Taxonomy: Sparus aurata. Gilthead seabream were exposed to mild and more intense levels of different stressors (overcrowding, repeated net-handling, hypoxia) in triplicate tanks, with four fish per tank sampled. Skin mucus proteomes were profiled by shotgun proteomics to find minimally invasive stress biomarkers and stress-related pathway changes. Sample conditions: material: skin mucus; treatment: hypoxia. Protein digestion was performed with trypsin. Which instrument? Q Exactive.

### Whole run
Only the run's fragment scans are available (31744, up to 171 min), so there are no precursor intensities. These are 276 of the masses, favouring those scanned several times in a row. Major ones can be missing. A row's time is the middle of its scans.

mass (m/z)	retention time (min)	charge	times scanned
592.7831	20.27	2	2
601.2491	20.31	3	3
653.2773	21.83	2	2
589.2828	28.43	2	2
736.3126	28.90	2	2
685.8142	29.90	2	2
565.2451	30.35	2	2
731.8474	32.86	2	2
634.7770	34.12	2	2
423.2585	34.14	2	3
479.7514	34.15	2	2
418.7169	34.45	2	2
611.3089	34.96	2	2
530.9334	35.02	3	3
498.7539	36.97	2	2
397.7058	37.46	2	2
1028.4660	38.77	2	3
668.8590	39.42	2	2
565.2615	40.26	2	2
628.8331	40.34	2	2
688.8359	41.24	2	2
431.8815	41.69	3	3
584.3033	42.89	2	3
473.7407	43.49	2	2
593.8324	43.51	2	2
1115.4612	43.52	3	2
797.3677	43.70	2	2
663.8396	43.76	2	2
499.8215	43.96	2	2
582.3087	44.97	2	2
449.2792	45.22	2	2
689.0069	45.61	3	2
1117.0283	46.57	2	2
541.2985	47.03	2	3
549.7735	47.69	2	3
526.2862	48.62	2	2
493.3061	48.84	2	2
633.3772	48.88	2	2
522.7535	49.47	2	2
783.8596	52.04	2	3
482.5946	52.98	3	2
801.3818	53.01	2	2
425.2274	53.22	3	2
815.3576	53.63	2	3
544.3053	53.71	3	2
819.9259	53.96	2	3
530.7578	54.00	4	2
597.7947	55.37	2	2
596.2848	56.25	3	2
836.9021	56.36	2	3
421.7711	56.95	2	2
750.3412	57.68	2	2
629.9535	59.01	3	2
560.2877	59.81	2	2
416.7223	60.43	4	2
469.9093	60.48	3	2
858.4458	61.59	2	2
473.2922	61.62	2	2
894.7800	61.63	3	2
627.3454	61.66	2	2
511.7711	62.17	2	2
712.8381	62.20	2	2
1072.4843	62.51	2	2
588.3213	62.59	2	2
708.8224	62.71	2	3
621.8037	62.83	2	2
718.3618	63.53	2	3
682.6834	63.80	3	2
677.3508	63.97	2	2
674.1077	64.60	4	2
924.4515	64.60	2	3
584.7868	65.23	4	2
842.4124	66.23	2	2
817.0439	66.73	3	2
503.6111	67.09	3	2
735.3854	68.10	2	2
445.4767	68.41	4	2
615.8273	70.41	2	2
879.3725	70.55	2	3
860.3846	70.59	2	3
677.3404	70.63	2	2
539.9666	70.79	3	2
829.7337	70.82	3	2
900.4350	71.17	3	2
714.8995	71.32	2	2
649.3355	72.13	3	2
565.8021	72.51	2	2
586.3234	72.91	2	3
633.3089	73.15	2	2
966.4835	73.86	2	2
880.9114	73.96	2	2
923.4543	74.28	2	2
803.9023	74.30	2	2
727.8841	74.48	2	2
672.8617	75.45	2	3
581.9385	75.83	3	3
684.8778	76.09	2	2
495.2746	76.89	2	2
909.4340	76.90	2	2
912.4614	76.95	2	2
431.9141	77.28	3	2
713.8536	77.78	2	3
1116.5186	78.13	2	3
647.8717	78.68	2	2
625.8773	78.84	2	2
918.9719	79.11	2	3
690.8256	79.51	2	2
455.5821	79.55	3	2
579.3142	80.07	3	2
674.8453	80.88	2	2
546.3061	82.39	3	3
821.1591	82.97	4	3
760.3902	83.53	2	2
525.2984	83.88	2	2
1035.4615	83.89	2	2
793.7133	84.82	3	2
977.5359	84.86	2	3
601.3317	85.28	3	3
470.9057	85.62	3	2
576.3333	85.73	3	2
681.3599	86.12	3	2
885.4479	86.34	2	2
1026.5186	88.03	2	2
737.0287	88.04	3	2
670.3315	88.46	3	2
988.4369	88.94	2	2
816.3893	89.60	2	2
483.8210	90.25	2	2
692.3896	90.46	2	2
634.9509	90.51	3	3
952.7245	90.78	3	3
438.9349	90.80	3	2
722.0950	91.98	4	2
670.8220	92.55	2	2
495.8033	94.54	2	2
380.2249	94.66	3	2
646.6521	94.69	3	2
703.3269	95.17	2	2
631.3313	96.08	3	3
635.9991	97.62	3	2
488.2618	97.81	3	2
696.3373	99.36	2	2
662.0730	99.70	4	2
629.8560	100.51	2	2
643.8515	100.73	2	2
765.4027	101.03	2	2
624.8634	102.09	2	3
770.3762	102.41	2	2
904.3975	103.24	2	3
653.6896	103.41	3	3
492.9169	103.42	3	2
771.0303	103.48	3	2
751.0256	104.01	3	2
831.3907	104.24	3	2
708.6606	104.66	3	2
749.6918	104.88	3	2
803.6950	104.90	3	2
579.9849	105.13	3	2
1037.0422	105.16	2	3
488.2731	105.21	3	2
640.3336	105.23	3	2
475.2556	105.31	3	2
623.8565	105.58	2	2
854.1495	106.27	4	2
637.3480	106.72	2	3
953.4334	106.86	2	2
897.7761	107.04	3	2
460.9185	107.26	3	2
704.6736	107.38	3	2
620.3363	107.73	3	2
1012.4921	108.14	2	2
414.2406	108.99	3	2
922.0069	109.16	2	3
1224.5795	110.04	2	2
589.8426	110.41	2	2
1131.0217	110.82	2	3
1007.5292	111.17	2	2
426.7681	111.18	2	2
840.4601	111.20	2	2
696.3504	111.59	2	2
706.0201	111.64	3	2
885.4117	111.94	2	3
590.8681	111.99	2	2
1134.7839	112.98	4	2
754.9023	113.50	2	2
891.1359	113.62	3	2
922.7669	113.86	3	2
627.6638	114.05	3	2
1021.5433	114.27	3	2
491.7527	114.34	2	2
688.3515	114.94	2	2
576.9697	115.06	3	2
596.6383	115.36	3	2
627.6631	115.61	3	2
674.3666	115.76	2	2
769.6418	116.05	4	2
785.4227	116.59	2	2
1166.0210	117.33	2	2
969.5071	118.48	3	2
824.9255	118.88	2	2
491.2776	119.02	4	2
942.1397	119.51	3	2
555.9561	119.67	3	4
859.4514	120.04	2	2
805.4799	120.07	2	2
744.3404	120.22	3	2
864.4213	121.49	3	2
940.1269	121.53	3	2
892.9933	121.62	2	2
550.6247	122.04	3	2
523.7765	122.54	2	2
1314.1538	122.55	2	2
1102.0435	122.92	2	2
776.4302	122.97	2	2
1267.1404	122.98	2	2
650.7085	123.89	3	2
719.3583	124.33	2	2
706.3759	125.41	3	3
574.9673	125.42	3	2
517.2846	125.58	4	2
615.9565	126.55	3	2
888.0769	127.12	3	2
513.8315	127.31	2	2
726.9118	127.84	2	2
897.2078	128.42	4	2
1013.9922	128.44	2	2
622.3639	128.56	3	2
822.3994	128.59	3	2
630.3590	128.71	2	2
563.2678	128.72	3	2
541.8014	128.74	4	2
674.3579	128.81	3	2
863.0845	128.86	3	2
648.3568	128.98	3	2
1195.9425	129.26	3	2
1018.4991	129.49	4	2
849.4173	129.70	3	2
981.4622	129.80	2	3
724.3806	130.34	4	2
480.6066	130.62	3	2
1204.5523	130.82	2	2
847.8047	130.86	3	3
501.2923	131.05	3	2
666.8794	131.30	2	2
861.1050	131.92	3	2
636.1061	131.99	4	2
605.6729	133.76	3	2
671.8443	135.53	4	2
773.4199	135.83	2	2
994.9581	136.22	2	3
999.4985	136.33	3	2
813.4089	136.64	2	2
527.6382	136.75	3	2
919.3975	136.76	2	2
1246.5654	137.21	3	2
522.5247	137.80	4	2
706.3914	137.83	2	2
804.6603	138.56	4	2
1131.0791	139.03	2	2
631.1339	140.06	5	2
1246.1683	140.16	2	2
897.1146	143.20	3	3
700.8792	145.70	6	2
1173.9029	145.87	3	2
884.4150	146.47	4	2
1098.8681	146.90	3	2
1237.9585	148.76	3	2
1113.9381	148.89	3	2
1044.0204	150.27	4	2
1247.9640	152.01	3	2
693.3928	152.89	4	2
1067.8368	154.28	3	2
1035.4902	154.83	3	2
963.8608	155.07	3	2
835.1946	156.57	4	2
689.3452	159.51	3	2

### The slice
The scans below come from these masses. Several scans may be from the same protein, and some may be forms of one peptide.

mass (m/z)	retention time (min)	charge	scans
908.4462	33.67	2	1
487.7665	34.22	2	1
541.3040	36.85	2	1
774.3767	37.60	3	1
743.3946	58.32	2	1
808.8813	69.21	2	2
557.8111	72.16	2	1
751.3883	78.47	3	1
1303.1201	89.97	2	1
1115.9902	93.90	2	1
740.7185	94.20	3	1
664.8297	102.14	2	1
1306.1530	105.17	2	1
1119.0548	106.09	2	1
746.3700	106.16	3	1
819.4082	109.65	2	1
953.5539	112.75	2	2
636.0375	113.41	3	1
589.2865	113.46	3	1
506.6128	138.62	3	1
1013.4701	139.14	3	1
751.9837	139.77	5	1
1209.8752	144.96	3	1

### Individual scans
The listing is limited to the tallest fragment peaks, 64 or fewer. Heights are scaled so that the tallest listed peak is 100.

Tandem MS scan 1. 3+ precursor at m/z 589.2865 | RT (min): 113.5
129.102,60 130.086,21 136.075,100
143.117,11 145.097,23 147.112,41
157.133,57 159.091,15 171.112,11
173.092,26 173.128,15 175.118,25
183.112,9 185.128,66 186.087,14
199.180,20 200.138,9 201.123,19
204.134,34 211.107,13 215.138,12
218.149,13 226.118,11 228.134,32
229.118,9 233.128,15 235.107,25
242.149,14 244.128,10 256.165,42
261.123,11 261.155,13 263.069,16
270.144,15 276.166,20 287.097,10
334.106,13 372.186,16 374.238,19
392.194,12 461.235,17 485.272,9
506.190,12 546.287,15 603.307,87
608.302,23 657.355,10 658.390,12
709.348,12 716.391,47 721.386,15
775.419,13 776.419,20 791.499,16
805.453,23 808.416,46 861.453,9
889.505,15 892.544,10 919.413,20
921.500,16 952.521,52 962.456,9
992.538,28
Annotated peaks: 147.112 (y1), 204.134 (y2), 374.238 (y4), 546.287 (y6), 603.307 (y7), 716.391 (y8), 962.456 (y10), 173.092 (b2), 657.355 (b7), 919.413 (b9), 129.102 (y1-H2O), 130.086 (y1-NH3), 145.097 (a2), 226.118 (int(TAA-H2O)), 228.134 (int(LGG)), 244.128 (int(TAA)), 287.097 (int(GGDG)), 334.106 (int(AM(ox)D)), 372.186 (int(QTAA))
Rank 1: TAIQTAAM(ox)DMLGGDGIGK
Certainty: high
From: Hydroxysteroid dehydrogenase-like protein 2 (HSDL2, A0A671W370)
Probable second peptide in the scan: ALALSLFGGEAK, charge 2, m/z 588.83; its peaks: 185.128 (b2), 218.149 (y2), 256.165 (b3), 461.235 (y5), 608.302 (y6), 721.386 (y7), 808.416 (y8), 921.500 (y9), 992.538 (y10)

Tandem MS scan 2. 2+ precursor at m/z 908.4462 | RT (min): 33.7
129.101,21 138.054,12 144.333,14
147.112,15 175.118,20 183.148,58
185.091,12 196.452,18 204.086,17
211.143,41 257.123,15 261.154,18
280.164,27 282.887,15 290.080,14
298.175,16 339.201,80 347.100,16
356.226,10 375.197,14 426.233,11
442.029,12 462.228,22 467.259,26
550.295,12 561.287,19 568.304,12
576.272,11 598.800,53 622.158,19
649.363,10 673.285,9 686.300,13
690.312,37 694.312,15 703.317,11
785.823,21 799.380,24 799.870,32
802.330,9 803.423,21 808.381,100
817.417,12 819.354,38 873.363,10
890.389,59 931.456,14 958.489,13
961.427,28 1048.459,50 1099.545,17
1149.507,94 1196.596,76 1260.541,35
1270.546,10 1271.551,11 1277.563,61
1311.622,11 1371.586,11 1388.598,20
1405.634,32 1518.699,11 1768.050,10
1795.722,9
Annotated peaks: 147.112 (y1), 261.154 (y2), 375.197 (y3), 462.228 (y4), 576.272 (y5), 690.312 (y6), 819.354 (y7), 890.389 (y8), 961.427 (y9), 1048.459 (y10), 1149.507 (y11), 1277.563 (y12), 1405.634 (y13), 703.317 (y13(2+)), 1518.699 (y14), 808.381 (y15(2+)), 298.175 (b3), 129.101 (y1-H2O), 673.285 (y6-NH3), 802.330 (y7-NH3), 873.363 (y8-NH3), 1260.541 (y12-NH3), 1388.598 (y13-NH3), 694.312 (y13-H2O(2+)), 799.380 (y15-H2O(2+)), 799.870 (y15-NH3(2+)), 280.164 (b3-H2O), 649.363 (b6-H2O), 183.148 (int(PL-CO)), 185.091 (int(SP)), 211.143 (int(PL)), 257.123 (int(QQ)), 339.201 (int(PLQ)), 426.233 (int(SPLQ)), 467.259 (int(PLQQ)), 568.304 (int(PLQQT))
Rank 1: LSPLQQTSAAENNSNNK
Certainty: very high
From: Delta(14)-sterol reductase LBR (LBR, A0A671X981)
Probable second peptide in the scan: C(cam)EGC(cam)DPPANGENAISAR, charge 2, m/z 909.38; its peaks: 175.118 (y1), 290.080 (b2), 347.100 (b3), 622.158 (b5), 817.417 (y8), 931.456 (y9), 1099.545 (y11), 1196.596 (y12), 1311.622 (y13)

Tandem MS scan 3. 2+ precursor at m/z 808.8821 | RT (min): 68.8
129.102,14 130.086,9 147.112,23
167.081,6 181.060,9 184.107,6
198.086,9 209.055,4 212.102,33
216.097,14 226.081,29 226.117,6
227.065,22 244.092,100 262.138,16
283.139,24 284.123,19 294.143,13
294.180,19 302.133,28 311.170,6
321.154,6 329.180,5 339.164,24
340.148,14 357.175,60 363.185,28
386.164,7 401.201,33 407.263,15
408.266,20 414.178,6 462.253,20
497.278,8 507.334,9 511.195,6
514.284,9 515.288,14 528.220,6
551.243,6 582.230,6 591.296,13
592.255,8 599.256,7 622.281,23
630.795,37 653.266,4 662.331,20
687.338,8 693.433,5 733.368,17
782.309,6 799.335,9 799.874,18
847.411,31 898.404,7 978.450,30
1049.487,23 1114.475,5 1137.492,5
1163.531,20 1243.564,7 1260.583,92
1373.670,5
Annotated peaks: 147.112 (y1), 262.138 (y2), 363.185 (y3), 462.253 (y4), 591.296 (y5), 662.331 (y6), 733.368 (y7), 847.411 (y8), 978.450 (y9), 1049.487 (y10), 1163.531 (y11), 1260.583 (y12), 630.795 (y12(2+)), 1373.670 (y13), 687.338 (y13(2+)), 244.092 (b2), 357.175 (b3), 129.102 (y1-H2O), 130.086 (y1-NH3), 1243.564 (y12-NH3), 226.081 (b2-H2O), 227.065 (b2-NH3), 339.164 (b3-H2O), 340.148 (b3-NH3), 551.243 (b5-NH3), 622.281 (b6-NH3), 1137.492 (b11-H2O), 216.097 (a2), 329.180 (a3), 799.874 (parent-H2O(2+)), 184.107 (int(PN-CO)), 212.102 (int(PN)), 283.139 (int(PNA)), 386.164 (int(NAAE)), 401.201 (int(AEVT)), 414.178 (int(PNAM)), 528.220 (int(PNAMN)), 599.256 (int(PNAMNA))
Rank 1: QDLPNAMNAAEVTDK
Certainty: very high
From: a variant or close relative of ADP-ribosylation factor (arf2a, A0A671Y214)

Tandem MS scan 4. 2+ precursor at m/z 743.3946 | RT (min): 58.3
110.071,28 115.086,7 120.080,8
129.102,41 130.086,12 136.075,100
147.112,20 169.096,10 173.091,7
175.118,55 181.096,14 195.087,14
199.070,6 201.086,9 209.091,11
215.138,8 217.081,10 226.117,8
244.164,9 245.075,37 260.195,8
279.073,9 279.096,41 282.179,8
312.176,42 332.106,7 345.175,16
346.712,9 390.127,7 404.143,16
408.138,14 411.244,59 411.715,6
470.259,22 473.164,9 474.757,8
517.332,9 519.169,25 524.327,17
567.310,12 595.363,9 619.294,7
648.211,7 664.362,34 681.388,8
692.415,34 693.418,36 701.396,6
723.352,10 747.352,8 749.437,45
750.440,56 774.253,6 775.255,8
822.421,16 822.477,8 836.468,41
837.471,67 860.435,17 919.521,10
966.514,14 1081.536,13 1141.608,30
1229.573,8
Annotated peaks: 175.118 (y1), 619.294 (y5), 747.352 (y6), 860.435 (y7), 1141.608 (y10), 345.175 (b3)
Rank 1: KTDPAILQAMNQR
Certainty: high
From: N-acetylglucosamine-6-sulfatase (gnsb, A0A671YUG8)
Probable second peptide in the scan: HGPNGFIVPPPPEK, charge 2, m/z 743.40; its peaks: 147.112 (y1), 195.087 (b2), 470.259 (y4), 567.310 (y5), 664.362 (y6), 723.352 (b7), 822.421 (b8)

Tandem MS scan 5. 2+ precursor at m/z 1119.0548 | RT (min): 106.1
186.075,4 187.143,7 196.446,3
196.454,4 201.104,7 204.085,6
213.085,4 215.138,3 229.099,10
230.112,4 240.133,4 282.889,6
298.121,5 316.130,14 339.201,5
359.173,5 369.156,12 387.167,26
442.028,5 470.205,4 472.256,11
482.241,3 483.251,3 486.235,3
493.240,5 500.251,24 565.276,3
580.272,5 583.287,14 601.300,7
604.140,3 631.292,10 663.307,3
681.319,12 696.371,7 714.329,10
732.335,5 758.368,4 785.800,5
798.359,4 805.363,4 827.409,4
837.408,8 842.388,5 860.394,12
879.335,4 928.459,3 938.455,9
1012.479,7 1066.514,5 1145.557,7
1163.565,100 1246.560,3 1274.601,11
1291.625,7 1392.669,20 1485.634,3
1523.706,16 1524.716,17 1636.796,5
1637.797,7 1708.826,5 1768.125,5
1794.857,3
Annotated peaks: 493.240 (y5), 580.272 (y6), 681.319 (y7), 837.408 (y9), 938.455 (y10), 1066.514 (y12), 1163.565 (y13), 1291.625 (y14), 1392.669 (y15), 1523.706 (y16), 1636.796 (y17), 1794.857 (y19), 215.138 (b2), 601.300 (b6), 663.307 (y7-H2O), 1145.557 (y13-H2O), 1274.601 (y14-NH3), 583.287 (b6-H2O), 696.371 (b7-H2O), 827.409 (b8-H2O), 928.459 (b9-H2O), 187.143 (a2), 201.104 (int(PM-CO)), 229.099 (int(PM)), 230.112 (int(TQ)), 298.121 (int(PMS-H2O)), 316.130 (int(PMS)), 387.167 (int(PMSA)), 483.251 (int(PGATGV)), 500.251 (int(PMSAI)), 631.292 (int(PMSAIM)), 1524.716 (y16 iso1), 1637.797 (y17 iso1)
Rank 1: TIPMSAIMTQPGATGVTSSAGMK
Certainty: very high
From: Host cell factor 1 (hcfc1a, A0A671W5X0)

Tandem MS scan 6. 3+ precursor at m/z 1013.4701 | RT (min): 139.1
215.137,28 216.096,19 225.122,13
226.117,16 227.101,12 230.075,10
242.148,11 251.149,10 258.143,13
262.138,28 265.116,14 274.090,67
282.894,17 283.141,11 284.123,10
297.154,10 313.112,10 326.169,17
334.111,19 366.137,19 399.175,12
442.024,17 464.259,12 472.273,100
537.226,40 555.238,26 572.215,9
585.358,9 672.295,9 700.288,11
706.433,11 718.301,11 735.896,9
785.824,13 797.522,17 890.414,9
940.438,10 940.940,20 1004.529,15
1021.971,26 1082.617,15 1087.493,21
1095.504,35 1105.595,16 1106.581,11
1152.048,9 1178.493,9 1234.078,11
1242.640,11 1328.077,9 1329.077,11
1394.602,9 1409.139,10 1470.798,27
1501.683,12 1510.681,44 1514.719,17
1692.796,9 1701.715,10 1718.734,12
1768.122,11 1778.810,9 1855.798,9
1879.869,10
Annotated peaks: 262.138 (y2), 472.273 (y4), 585.358 (y5), 1004.529 (y9), 1242.640 (y11), 1778.810 (y16), 1879.869 (y17), 940.438 (y17(2+)), 1021.971 (y18(2+)), 1095.504 (y19(2+)), 1152.048 (y20(2+)), 225.122 (b2-H2O), 555.238 (b5-H2O), 718.301 (b6-H2O), 215.137 (a2), 326.169 (int(PID)), 940.940 (y17(2+) iso1)
Rank 1: ELDNTYIFYTSDNGYHTGQFSLPIDK
Certainty: high
From: N-acetylglucosamine-6-sulfatase (gnsb, A0A671YUG8)

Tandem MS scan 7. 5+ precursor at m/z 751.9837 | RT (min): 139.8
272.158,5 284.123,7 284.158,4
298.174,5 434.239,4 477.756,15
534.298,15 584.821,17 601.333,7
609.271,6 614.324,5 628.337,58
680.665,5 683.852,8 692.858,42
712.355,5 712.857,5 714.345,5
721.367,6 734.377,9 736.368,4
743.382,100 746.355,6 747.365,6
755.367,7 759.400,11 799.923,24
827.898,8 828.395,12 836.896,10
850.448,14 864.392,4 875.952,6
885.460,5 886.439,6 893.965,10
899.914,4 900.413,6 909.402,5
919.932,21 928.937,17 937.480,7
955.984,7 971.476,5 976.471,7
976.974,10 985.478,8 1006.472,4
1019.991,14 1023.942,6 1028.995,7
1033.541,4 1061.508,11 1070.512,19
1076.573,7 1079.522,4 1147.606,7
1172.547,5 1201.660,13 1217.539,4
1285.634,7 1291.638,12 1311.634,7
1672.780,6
Annotated peaks: 614.324 (y5), 434.239 (y7(2+)), 477.756 (y8(2+)), 534.298 (y9(2+)), 584.821 (y10(2+)), 628.337 (y11(2+)), 692.858 (y12(2+)), 743.382 (y13(2+)), 799.923 (y14(2+)), 850.448 (y15(2+)), 893.965 (y16(2+)), 1172.547 (b10), 1285.634 (b11), 755.367 (b13(2+)), 1672.780 (b14), 836.896 (b14(2+)), 928.937 (b16(2+)), 985.478 (b17(2+)), 1028.995 (b18(2+)), 1079.522 (b19(2+)), 937.480 (y8-NH3), 683.852 (y12-H2O(2+)), 734.377 (y13-H2O(2+)), 1033.541 (y19-H2O(2+)), 746.355 (b13-H2O(2+)), 827.898 (b14-H2O(2+)), 919.932 (b16-H2O(2+)), 976.471 (b17-H2O(2+)), 976.974 (b17-NH3(2+)), 1019.991 (b18-H2O(2+)), 1070.512 (b19-H2O(2+)), 298.174 (int(PSL)), 828.395 (b14-H2O(2+) iso1)
Rank 1: LSLTEDHTQFLHSYPSLSTLTESTISPRPNIDR
Certainty: very high
From: Tripartite motif-containing protein 16-like (A0A671TRN1)

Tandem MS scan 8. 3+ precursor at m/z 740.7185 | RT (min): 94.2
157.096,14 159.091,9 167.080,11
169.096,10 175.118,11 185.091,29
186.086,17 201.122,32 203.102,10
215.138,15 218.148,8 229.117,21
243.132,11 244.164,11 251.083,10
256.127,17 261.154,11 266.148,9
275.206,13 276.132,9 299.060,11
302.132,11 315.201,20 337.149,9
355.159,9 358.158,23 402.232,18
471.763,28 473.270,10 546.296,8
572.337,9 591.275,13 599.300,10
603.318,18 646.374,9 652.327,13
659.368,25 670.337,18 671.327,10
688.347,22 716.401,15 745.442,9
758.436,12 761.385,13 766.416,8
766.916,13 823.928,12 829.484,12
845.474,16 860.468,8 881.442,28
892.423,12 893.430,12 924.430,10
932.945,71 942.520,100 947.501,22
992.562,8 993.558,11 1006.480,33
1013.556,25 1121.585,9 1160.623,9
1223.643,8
Annotated peaks: 218.148 (y2), 315.201 (y3), 402.232 (y4), 473.270 (y5), 572.337 (y6), 659.368 (y7), 758.436 (y8), 845.474 (y9), 942.520 (y10), 471.763 (y10(2+)), 1013.556 (y11), 1160.623 (y12), 203.102 (b2), 688.347 (b7), 201.122 (y2-NH3), 185.091 (b2-H2O), 256.127 (b3-H2O), 599.300 (b6-H2O), 670.337 (b7-H2O), 169.096 (int(AP)), 215.138 (int(TL)), 302.132 (int(TAE)), 591.275 (int(PSSTFA))
Rank 1: TTAETLAPSSTFAPSVSVASPAK
Certainty: very high
From: Host cell factor 1 (hcfc1a, A0A671W5X0)

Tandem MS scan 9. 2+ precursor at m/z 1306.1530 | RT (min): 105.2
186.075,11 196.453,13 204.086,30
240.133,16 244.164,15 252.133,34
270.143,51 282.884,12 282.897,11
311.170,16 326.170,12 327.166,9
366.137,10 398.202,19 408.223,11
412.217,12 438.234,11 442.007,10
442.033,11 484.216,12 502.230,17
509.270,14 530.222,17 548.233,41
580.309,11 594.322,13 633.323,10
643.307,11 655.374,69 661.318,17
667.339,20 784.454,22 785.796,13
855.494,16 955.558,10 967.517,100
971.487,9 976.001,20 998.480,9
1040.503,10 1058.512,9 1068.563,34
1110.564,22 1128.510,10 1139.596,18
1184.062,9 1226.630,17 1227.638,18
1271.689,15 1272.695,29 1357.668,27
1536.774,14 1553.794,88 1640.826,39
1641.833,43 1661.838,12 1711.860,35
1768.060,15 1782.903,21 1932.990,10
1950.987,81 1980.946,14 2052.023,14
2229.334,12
Annotated peaks: 244.164 (y2), 655.374 (y6), 967.517 (y9), 1068.563 (y10), 1139.596 (y11), 1226.630 (y12), 1357.668 (y13), 1553.794 (y15), 1640.826 (y16), 1711.860 (y17), 1782.903 (y18), 1950.987 (y20), 976.001 (y20(2+)), 2052.023 (y21), 1110.564 (y23(2+)), 661.318 (b6), 971.487 (b10), 1058.512 (b11), 1536.774 (y15-NH3), 1932.990 (y20-H2O), 643.307 (b6-H2O), 1040.503 (b11-H2O), 633.323 (a6), 240.133 (int(PAA)), 252.133 (int(PAT-H2O)), 270.143 (int(PAT)), 311.170 (int(PAAA)), 326.170 (int(DIP)), 327.166 (int(AASP)), 398.202 (int(PAAAS)), 412.217 (int(PLNS)), 438.234 (int(PATPA)), 509.270 (int(PLNSP)), 1227.638 (y12 iso1), 1641.833 (y16 iso1)
Rank 1: YDIPATPAAASPVMSATPSQPLNSPK
Certainty: very high
From: Host cell factor 1 (hcfc1a, A0A671W5X0)

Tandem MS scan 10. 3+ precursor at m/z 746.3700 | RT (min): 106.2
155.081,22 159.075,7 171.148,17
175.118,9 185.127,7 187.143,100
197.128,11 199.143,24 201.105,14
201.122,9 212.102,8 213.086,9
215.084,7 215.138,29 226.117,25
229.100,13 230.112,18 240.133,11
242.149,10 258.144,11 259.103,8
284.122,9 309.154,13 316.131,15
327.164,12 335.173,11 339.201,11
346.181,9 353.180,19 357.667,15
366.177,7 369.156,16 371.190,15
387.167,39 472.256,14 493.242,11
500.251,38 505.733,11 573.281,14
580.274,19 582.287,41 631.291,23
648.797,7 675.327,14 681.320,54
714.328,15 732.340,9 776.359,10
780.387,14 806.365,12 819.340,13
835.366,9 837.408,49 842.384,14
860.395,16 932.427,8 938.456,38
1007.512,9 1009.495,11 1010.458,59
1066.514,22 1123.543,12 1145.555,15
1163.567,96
Same neutral mass as scan 5, at another charge and at about the same time. Recurring here: scan 5's b2, y5, y6, y7, y9, y10, y12 and y13.
Annotated peaks: 335.173 (y3), 493.242 (y5), 580.274 (y6), 681.320 (y7), 780.387 (y8), 837.408 (y9), 938.456 (y10), 1009.495 (y11), 1066.514 (y12), 1163.567 (y13), 582.287 (y13(2+)), 215.138 (b2), 1145.555 (y13-H2O), 573.281 (y13-H2O(2+)), 197.128 (b2-H2O), 187.143 (a2), 155.081 (int(PG)), 159.075 (int(SA)), 185.127 (int(AI)), 201.105 (int(PM-CO)), 201.122 (int(VT)), 212.102 (int(TQ-H2O)), 226.117 (int(QP)), 229.100 (int(PM)), 230.112 (int(TQ)), 240.133 (int(TGV-H2O)), 258.144 (int(TGV)), 309.154 (int(TQP-H2O)), 316.131 (int(PMS)), 327.164 (int(TQP)), 387.167 (int(PMSA)), 500.251 (int(PMSAI)), 631.291 (int(PMSAIM))
Rank 1: TIPMSAIMTQPGATGVTSSAGMK
Certainty: high
From: Host cell factor 1 (hcfc1a, A0A671W5X0)

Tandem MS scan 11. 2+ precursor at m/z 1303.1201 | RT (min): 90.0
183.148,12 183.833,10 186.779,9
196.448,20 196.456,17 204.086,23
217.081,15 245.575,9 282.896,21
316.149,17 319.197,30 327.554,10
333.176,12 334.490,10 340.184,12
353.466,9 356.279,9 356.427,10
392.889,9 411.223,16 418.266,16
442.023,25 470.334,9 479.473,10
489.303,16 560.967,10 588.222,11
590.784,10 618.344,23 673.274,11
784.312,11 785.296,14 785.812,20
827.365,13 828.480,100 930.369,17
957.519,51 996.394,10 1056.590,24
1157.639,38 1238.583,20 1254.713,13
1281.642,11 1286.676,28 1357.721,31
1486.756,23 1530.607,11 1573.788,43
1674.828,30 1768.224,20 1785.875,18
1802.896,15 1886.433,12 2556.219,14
Annotated peaks: none
Rank 1: no confident match

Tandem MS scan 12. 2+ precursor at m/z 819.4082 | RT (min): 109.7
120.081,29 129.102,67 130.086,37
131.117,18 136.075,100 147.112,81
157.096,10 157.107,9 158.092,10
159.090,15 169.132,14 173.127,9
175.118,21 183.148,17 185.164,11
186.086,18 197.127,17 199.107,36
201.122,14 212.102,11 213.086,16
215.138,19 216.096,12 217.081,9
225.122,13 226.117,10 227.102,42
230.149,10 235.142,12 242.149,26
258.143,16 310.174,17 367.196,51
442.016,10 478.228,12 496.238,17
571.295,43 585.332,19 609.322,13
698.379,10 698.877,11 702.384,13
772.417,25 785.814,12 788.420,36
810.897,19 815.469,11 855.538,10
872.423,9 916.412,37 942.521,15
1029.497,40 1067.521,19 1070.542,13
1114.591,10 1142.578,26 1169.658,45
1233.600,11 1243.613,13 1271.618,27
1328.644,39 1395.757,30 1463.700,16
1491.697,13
Annotated peaks: 147.112 (y1), 310.174 (y2), 367.196 (y3), 496.238 (y4), 609.322 (y5), 1067.521 (y9), 571.295 (b4), 916.412 (b7), 1029.497 (b8), 1142.578 (b9), 1271.618 (b10), 1328.644 (b11), 1491.697 (b12), 129.102 (y1-H2O), 130.086 (y1-NH3), 478.228 (y4-H2O), 1463.700 (y12-H2O), 1114.591 (a9), 810.897 (parent-NH3(2+)), 217.081 (int(SE)), 136.075 (Y immonium), 159.090 (W immonium)
Rank 1: RIWDSEELLEGYK
Certainty: very high
From: Asparagine--tRNA ligase, cytoplasmic (NARS1, A0A671V3Q9)

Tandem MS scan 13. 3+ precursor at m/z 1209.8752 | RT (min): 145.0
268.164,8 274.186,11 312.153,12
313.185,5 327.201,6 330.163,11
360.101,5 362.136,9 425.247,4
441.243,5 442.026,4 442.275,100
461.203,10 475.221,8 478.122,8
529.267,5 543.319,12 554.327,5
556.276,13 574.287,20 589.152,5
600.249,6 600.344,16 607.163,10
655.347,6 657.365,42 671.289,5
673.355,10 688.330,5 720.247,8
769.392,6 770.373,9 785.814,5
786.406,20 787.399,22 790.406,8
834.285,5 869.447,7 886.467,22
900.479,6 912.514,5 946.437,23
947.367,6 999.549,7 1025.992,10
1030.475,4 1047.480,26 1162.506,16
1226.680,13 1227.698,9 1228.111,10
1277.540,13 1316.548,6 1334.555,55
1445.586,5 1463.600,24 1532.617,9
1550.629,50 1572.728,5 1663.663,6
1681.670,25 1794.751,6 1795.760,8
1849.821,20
Annotated peaks: none
Rank 1: unknown

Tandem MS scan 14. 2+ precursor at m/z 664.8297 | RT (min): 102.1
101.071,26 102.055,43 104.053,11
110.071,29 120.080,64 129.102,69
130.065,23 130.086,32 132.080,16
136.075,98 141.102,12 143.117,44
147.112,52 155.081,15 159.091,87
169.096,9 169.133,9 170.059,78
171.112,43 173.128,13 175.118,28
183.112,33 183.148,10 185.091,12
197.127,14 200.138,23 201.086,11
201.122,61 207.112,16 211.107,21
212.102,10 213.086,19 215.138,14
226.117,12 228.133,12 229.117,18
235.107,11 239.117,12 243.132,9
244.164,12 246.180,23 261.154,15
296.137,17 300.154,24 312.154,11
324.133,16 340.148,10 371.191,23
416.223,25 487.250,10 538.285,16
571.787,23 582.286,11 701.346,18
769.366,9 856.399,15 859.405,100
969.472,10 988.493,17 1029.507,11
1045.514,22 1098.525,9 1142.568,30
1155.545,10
Annotated peaks: 147.112 (y1), 246.180 (y2), 538.285 (y4), 701.346 (y5), 988.493 (y8), 1045.514 (y9), 1142.568 (y10), 571.787 (y10(2+)), 129.102 (y1-H2O), 130.086 (y1-NH3), 102.055 (E immonium), 136.075 (Y immonium), 159.091 (W immonium)
Rank 1: WPGSSLYYEVK
Certainty: very high
From: Delta(14)-sterol reductase LBR (LBR, A0A671X981)

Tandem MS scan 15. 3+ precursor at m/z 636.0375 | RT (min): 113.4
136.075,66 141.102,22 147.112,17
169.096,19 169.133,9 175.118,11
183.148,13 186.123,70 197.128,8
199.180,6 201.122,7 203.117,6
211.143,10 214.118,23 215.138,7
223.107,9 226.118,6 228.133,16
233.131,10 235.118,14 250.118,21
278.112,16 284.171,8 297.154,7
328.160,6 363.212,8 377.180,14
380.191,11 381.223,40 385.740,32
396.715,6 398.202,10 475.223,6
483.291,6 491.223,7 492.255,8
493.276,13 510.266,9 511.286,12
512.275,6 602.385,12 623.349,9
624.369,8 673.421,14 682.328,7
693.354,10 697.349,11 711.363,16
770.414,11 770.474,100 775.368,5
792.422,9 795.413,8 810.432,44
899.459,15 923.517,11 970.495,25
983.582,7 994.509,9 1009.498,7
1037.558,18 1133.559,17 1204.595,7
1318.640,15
Annotated peaks: 147.112 (y1), 602.385 (y6), 673.421 (y7), 770.474 (y8), 385.740 (y8(2+)), 983.582 (y10), 211.143 (b2), 711.363 (b8), 810.432 (b9), 923.517 (b10), 1037.558 (b11), 483.291 (y10-H2O(2+)), 693.354 (b8-H2O), 792.422 (b9-H2O), 183.148 (a2), 226.118 (int(PAG)), 297.154 (int(PAGA)), 398.202 (int(PAGAT)), 511.286 (int(PAGATI))
Rank 1: IPPSSAGTVLNVPAGATILK
Certainty: high
From: Host cell factor 1 (hcfc1a, A0A671W5X0)
Probable second peptide in the scan: NVNYVNAYAEFIEPHK, charge 3, m/z 636.65; its peaks: 214.118 (b2), 284.171 (y2), 328.160 (b3), 381.223 (y3), 491.223 (b4), 510.266 (y4), 623.349 (y5), 770.414 (y6), 775.368 (b7), 899.459 (y7), 970.495 (y8), 1133.559 (y9), 1204.595 (y10), 1318.640 (y11)

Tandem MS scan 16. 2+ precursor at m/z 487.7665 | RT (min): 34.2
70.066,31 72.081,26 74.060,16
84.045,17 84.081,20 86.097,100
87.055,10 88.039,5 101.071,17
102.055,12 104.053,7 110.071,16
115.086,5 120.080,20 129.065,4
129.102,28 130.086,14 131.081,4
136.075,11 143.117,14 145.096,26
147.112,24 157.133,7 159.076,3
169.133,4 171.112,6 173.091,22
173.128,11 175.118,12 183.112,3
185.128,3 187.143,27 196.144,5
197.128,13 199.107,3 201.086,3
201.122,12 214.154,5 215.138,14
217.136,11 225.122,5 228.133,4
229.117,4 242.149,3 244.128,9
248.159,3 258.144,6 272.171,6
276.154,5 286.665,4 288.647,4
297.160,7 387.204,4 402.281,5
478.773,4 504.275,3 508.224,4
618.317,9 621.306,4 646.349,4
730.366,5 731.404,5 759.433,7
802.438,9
Annotated peaks: 175.118 (y1), 504.275 (y4), 618.317 (y5), 731.404 (y6), 802.438 (y7), 173.091 (b2), 244.128 (b3), 74.060 (a1), 145.096 (a2), 84.045 (E-H2O immonium), 86.097 (L/I immonium), 87.055 (N immonium), 102.055 (E immonium)
Rank 1: TAALNSLER
Certainty: very high
From: Translocated promoter region, nuclear basket protein (TPR, A0A671VJL2)

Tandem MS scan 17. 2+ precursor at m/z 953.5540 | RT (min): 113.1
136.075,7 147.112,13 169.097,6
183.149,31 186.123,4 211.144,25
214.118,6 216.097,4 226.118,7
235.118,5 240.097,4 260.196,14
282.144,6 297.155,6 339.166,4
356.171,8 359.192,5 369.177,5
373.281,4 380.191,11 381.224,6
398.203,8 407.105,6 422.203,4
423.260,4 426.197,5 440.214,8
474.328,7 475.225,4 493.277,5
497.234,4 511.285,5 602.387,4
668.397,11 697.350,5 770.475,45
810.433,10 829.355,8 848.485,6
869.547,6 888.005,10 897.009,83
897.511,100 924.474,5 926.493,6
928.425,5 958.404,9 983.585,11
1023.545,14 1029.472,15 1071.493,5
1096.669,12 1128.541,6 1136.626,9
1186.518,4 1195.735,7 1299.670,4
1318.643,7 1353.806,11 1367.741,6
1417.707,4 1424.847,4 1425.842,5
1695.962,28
Same neutral mass as scan 15, in a different charge state and at about the same time. Shared peaks include that scan's b2, b9, y1, y6, y8 and y10.
Annotated peaks: 147.112 (y1), 260.196 (y2), 373.281 (y3), 474.328 (y4), 602.387 (y6), 770.475 (y8), 869.547 (y9), 983.585 (y10), 1096.669 (y11), 1195.735 (y12), 1353.806 (y14), 1424.847 (y15), 1695.962 (y18), 848.485 (y18(2+)), 897.009 (y19(2+)), 211.144 (b2), 810.433 (b9), 1136.626 (b12), 668.397 (y14-H2O(2+)), 888.005 (y19-H2O(2+)), 183.149 (a2), 169.097 (int(PA)), 186.123 (int(NV-CO)), 214.118 (int(NV)), 216.097 (int(SAG)), 226.118 (int(PAG)), 282.144 (int(PPS)), 297.155 (int(PAGA)), 369.177 (int(PPSS)), 398.203 (int(PAGAT)), 440.214 (int(PPSSA)), 497.234 (int(PPSSAG)), 511.285 (int(PAGATI)), 897.511 (y19(2+) iso1), 1425.842 (y15 iso1)
Rank 1: IPPSSAGTVLNVPAGATILK
Certainty: very high
From: Host cell factor 1 (hcfc1a, A0A671W5X0)

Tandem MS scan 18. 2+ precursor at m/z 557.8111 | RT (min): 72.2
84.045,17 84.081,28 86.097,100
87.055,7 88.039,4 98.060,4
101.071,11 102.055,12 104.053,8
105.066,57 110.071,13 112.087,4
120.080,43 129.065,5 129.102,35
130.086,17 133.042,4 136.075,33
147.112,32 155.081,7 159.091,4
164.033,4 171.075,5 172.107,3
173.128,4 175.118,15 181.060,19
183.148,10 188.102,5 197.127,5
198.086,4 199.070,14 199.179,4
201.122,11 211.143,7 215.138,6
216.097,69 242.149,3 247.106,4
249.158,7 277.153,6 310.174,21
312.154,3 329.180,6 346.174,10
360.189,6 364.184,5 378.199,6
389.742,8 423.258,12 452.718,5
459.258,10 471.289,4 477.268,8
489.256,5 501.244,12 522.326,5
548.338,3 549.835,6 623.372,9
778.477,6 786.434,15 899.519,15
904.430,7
Annotated peaks: 147.112 (y1), 310.174 (y2), 423.258 (y3), 522.326 (y4), 623.372 (y5), 786.434 (y6), 899.519 (y7), 216.097 (b2), 329.180 (b3), 129.102 (y1-H2O), 130.086 (y1-NH3), 198.086 (b2-H2O), 199.070 (b2-NH3), 312.154 (b3-NH3), 188.102 (a2), 173.128 (int(TV-CO)), 201.122 (int(TV)), 242.149 (int(QL)), 249.158 (int(LY-CO)), 277.153 (int(LY)), 346.174 (int(YTV-H2O)), 360.189 (int(LYT-H2O)), 364.184 (int(YTV)), 378.199 (int(LYT)), 477.268 (int(LYTV)), 84.045 (Q-NH3 immonium), 84.081 (K-NH3 immonium), 86.097 (L/I immonium), 101.071 (Q immonium), 136.075 (Y immonium)
Rank 1: SQLYTVIYK
Certainty: very high
From: Delta(14)-sterol reductase LBR (LBR, A0A671X981)

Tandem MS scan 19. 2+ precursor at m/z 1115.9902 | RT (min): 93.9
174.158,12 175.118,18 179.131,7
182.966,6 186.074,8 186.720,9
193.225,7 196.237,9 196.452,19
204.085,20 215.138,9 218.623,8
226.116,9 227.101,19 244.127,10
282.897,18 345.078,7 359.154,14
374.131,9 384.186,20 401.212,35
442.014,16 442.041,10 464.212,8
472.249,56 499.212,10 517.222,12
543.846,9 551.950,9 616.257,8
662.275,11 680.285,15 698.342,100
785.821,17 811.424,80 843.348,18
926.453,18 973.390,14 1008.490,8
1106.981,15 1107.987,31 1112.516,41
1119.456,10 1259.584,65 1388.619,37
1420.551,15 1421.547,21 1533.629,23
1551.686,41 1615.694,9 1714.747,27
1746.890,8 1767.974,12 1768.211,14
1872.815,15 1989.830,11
Annotated peaks: 175.118 (y1), 401.212 (y3), 472.249 (y4), 698.342 (y6), 811.424 (y7), 926.453 (y8), 1112.516 (y10), 1259.584 (y11), 1388.619 (y12), 1551.686 (y13), 1714.747 (y14), 1872.815 (y16), 244.127 (b2), 359.154 (b3), 517.222 (b5), 680.285 (b6), 843.348 (b7), 1119.456 (b9), 1420.551 (b12), 1533.629 (b13), 384.186 (y3-NH3), 226.116 (b2-H2O), 227.101 (b2-NH3), 499.212 (b5-H2O), 662.275 (b6-H2O), 1106.981 (parent-H2O(2+)), 1421.547 (b12 iso1)
Rank 1: KDDGTYYEFGEDIPEAPER
Certainty: very high
From: Asparagine--tRNA ligase, cytoplasmic (NARS1, A0A671V3Q9)

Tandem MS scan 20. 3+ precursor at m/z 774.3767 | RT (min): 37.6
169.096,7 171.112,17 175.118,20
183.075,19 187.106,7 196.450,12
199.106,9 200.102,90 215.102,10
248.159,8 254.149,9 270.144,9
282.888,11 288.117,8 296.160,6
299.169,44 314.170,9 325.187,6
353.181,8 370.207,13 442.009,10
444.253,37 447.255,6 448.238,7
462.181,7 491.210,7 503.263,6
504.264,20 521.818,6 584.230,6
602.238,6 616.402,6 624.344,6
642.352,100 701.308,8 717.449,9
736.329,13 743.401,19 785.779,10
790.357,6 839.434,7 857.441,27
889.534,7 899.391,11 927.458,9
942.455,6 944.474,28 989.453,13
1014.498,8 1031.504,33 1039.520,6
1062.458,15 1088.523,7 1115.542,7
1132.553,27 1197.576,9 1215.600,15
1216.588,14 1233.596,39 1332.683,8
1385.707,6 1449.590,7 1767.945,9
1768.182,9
Annotated peaks: 175.118 (y1), 444.253 (y4), 642.352 (y6), 743.401 (y7), 857.441 (y8), 944.474 (y9), 1031.504 (y10), 1132.553 (y11), 1233.596 (y12), 200.102 (b2), 299.169 (b3), 370.207 (b4), 989.453 (b11), 1088.523 (b12), 624.344 (y6-H2O), 839.434 (y8-H2O), 1215.600 (y12-H2O), 183.075 (b2-NH3), 353.181 (b4-NH3), 169.096 (int(PA)), 171.112 (int(VA)), 199.106 (int(TP)), 270.144 (int(TPA)), 288.117 (int(SEA)), 296.160 (int(PTP))
Rank 1: AQVASASSSEAVTTSSNTPTPATR
Certainty: very high
From: a variant or close relative of Translocated promoter region, nuclear basket protein (TPR, A0A671VJL2)
Probable second peptide in the scan: VDSGQYYC(cam)ESVNK, charge 2, m/z 774.83; its peaks: 215.102 (b2), 447.255 (y4), 736.329 (y6), 899.391 (y7), 1449.590 (y12)

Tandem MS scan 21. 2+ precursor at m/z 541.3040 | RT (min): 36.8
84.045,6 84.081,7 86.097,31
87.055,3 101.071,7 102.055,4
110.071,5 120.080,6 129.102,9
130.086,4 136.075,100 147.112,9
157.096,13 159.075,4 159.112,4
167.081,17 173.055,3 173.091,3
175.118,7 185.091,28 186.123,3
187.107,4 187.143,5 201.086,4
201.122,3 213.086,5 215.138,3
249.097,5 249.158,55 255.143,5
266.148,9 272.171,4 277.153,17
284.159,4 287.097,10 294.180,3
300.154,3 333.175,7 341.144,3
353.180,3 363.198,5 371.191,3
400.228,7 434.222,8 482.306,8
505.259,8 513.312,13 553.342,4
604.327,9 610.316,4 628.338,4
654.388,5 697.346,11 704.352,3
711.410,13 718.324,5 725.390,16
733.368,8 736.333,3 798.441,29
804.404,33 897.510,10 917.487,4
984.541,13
Annotated peaks: 175.118 (y1), 272.171 (y2), 482.306 (y4), 553.342 (y5), 654.388 (y6), 711.410 (y7), 798.441 (y8), 897.510 (y9), 984.541 (y10), 185.091 (b2), 284.159 (b3), 371.191 (b4), 697.346 (b8), 255.143 (y2-NH3), 167.081 (b2-H2O), 266.148 (b3-H2O), 353.180 (b4-H2O), 157.096 (a2), 86.097 (L/I immonium)
Rank 1: PSVSGTAPLPR
Certainty: very high
From: Host cell factor 1 (hcfc1a, A0A671W5X0)

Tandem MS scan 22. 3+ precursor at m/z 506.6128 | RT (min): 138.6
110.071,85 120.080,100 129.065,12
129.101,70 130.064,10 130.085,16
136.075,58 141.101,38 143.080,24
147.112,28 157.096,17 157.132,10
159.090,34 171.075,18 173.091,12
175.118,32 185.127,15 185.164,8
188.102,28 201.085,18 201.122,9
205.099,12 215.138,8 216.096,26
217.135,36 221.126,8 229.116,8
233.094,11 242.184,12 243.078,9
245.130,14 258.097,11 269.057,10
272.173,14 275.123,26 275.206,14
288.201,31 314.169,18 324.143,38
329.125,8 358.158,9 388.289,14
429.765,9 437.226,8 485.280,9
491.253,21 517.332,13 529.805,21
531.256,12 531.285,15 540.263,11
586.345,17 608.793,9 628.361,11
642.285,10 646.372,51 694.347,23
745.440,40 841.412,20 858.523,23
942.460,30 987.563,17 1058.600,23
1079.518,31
Annotated peaks: 147.112 (y1), 275.206 (y2), 388.289 (y3), 517.332 (y4), 646.372 (y5), 745.440 (y6), 858.523 (y7), 429.765 (y7(2+)), 987.563 (y8), 1058.600 (y9), 529.805 (y9(2+)), 586.345 (y10(2+)), 216.096 (b2), 531.256 (b5), 129.101 (y1-H2O), 130.085 (y1-NH3), 628.361 (y5-H2O), 485.280 (y8-H2O(2+)), 329.125 (b3-H2O), 642.285 (b6-H2O), 188.102 (a2), 314.169 (int(LAE)), 358.158 (int(VEE))
Rank 1: NTMLAELVEELKK
Certainty: very high
From: Tripartite motif-containing protein 16-like (A0A671TRN1)

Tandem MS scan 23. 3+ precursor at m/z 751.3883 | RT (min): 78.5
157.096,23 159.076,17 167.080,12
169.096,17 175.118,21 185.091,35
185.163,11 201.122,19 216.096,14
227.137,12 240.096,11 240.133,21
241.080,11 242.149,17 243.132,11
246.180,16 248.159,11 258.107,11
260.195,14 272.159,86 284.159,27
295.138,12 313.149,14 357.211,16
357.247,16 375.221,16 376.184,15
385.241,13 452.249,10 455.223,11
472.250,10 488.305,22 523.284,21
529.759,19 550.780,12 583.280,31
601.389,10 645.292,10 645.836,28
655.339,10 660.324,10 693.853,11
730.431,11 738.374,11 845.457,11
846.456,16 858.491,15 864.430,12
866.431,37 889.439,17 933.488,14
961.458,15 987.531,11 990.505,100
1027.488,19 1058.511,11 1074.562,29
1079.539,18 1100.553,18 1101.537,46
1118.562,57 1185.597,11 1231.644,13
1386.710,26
Annotated peaks: 246.180 (y2), 375.221 (y3), 488.305 (y4), 601.389 (y5), 730.431 (y6), 858.491 (y7), 987.531 (y8), 1074.562 (y9), 1386.710 (y12), 693.853 (y12(2+)), 185.091 (b2), 284.159 (b3), 452.249 (b5), 523.284 (b6), 738.374 (b8), 866.431 (b9), 357.211 (y3-H2O), 1185.597 (y10-NH3), 167.080 (b2-H2O), 157.096 (a2), 240.133 (int(PAA)), 295.138 (int(QPS-H2O)), 313.149 (int(QPS)), 455.223 (int(PAASQ)), 583.280 (int(PAASQQ))
Rank 1: SPVPAASQQPSQSEQELIEVK
Certainty: very high
From: Translocated promoter region, nuclear basket protein (TPR, A0A671VJL2)

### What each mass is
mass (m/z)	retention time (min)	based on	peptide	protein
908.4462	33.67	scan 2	LSPLQQTSAAENNSNNK	LBR
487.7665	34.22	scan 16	TAALNSLER	TPR
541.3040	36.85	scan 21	PSVSGTAPLPR	hcfc1a
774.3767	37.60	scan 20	AQVASASSSEAVTTSSNTPTPATR	a variant or close relative of TPR
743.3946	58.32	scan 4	KTDPAILQAMNQR	gnsb
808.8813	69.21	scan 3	QDLPNAMNAAEVTDK	a variant or close relative of arf2a
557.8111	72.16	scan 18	SQLYTVIYK	LBR
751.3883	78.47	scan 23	SPVPAASQQPSQSEQELIEVK	TPR
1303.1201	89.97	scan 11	unassigned	-
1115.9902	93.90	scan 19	KDDGTYYEFGEDIPEAPER	NARS1
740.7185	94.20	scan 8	TTAETLAPSSTFAPSVSVASPAK	hcfc1a
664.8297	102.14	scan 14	WPGSSLYYEVK	LBR
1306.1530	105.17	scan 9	YDIPATPAAASPVMSATPSQPLNSPK	hcfc1a
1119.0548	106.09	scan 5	TIPMSAIMTQPGATGVTSSAGMK	hcfc1a
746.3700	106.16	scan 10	TIPMSAIMTQPGATGVTSSAGMK	hcfc1a
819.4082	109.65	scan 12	RIWDSEELLEGYK	NARS1
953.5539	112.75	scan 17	IPPSSAGTVLNVPAGATILK	hcfc1a
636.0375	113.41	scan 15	IPPSSAGTVLNVPAGATILK	hcfc1a
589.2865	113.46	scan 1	TAIQTAAM(ox)DMLGGDGIGK	HSDL2
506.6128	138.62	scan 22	NTMLAELVEELKK	Tripartite motif-containing protein 16-like (A0A671TRN1)
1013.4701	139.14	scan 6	ELDNTYIFYTSDNGYHTGQFSLPIDK	gnsb
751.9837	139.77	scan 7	LSLTEDHTQFLHSYPSLSTLTESTISPRPNIDR	Tripartite motif-containing protein 16-like (A0A671TRN1)
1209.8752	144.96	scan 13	unassigned	-

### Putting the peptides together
- Scans 2, 14 and 18: 3 peptides of Delta(14)-sterol reductase LBR (LBR, A0A671X981). These scans cover residues 18-28, 36-44 and 126-142 of its 622 residues.
- Scans 4 and 6: 2 peptides of N-acetylglucosamine-6-sulfatase (gnsb, A0A671YUG8). These scans cover residues 288-313 and 468-480 of its 526 residues.
- Scans 5, 8, 9, 10, 15, 17 and 21: 5 peptides of Host cell factor 1 (hcfc1a, A0A671W5X0). These scans cover residues 246-256, 401-426, 517-536, 722-744 and 1432-1454 of its 1711 residues.
- Scans 7 and 22: 2 peptides of Tripartite motif-containing protein 16-like (A0A671TRN1). These scans cover residues 70-82 and 296-328 of its 636 residues.
- Scans 12 and 19: 2 peptides of Asparagine--tRNA ligase, cytoplasmic (NARS1, A0A671V3Q9). These scans cover residues 418-436 and 489-501 of its 559 residues.
- Scans 16, 20 and 23: 3 peptides of Translocated promoter region, nuclear basket protein (TPR, A0A671VJL2) or of its close relatives.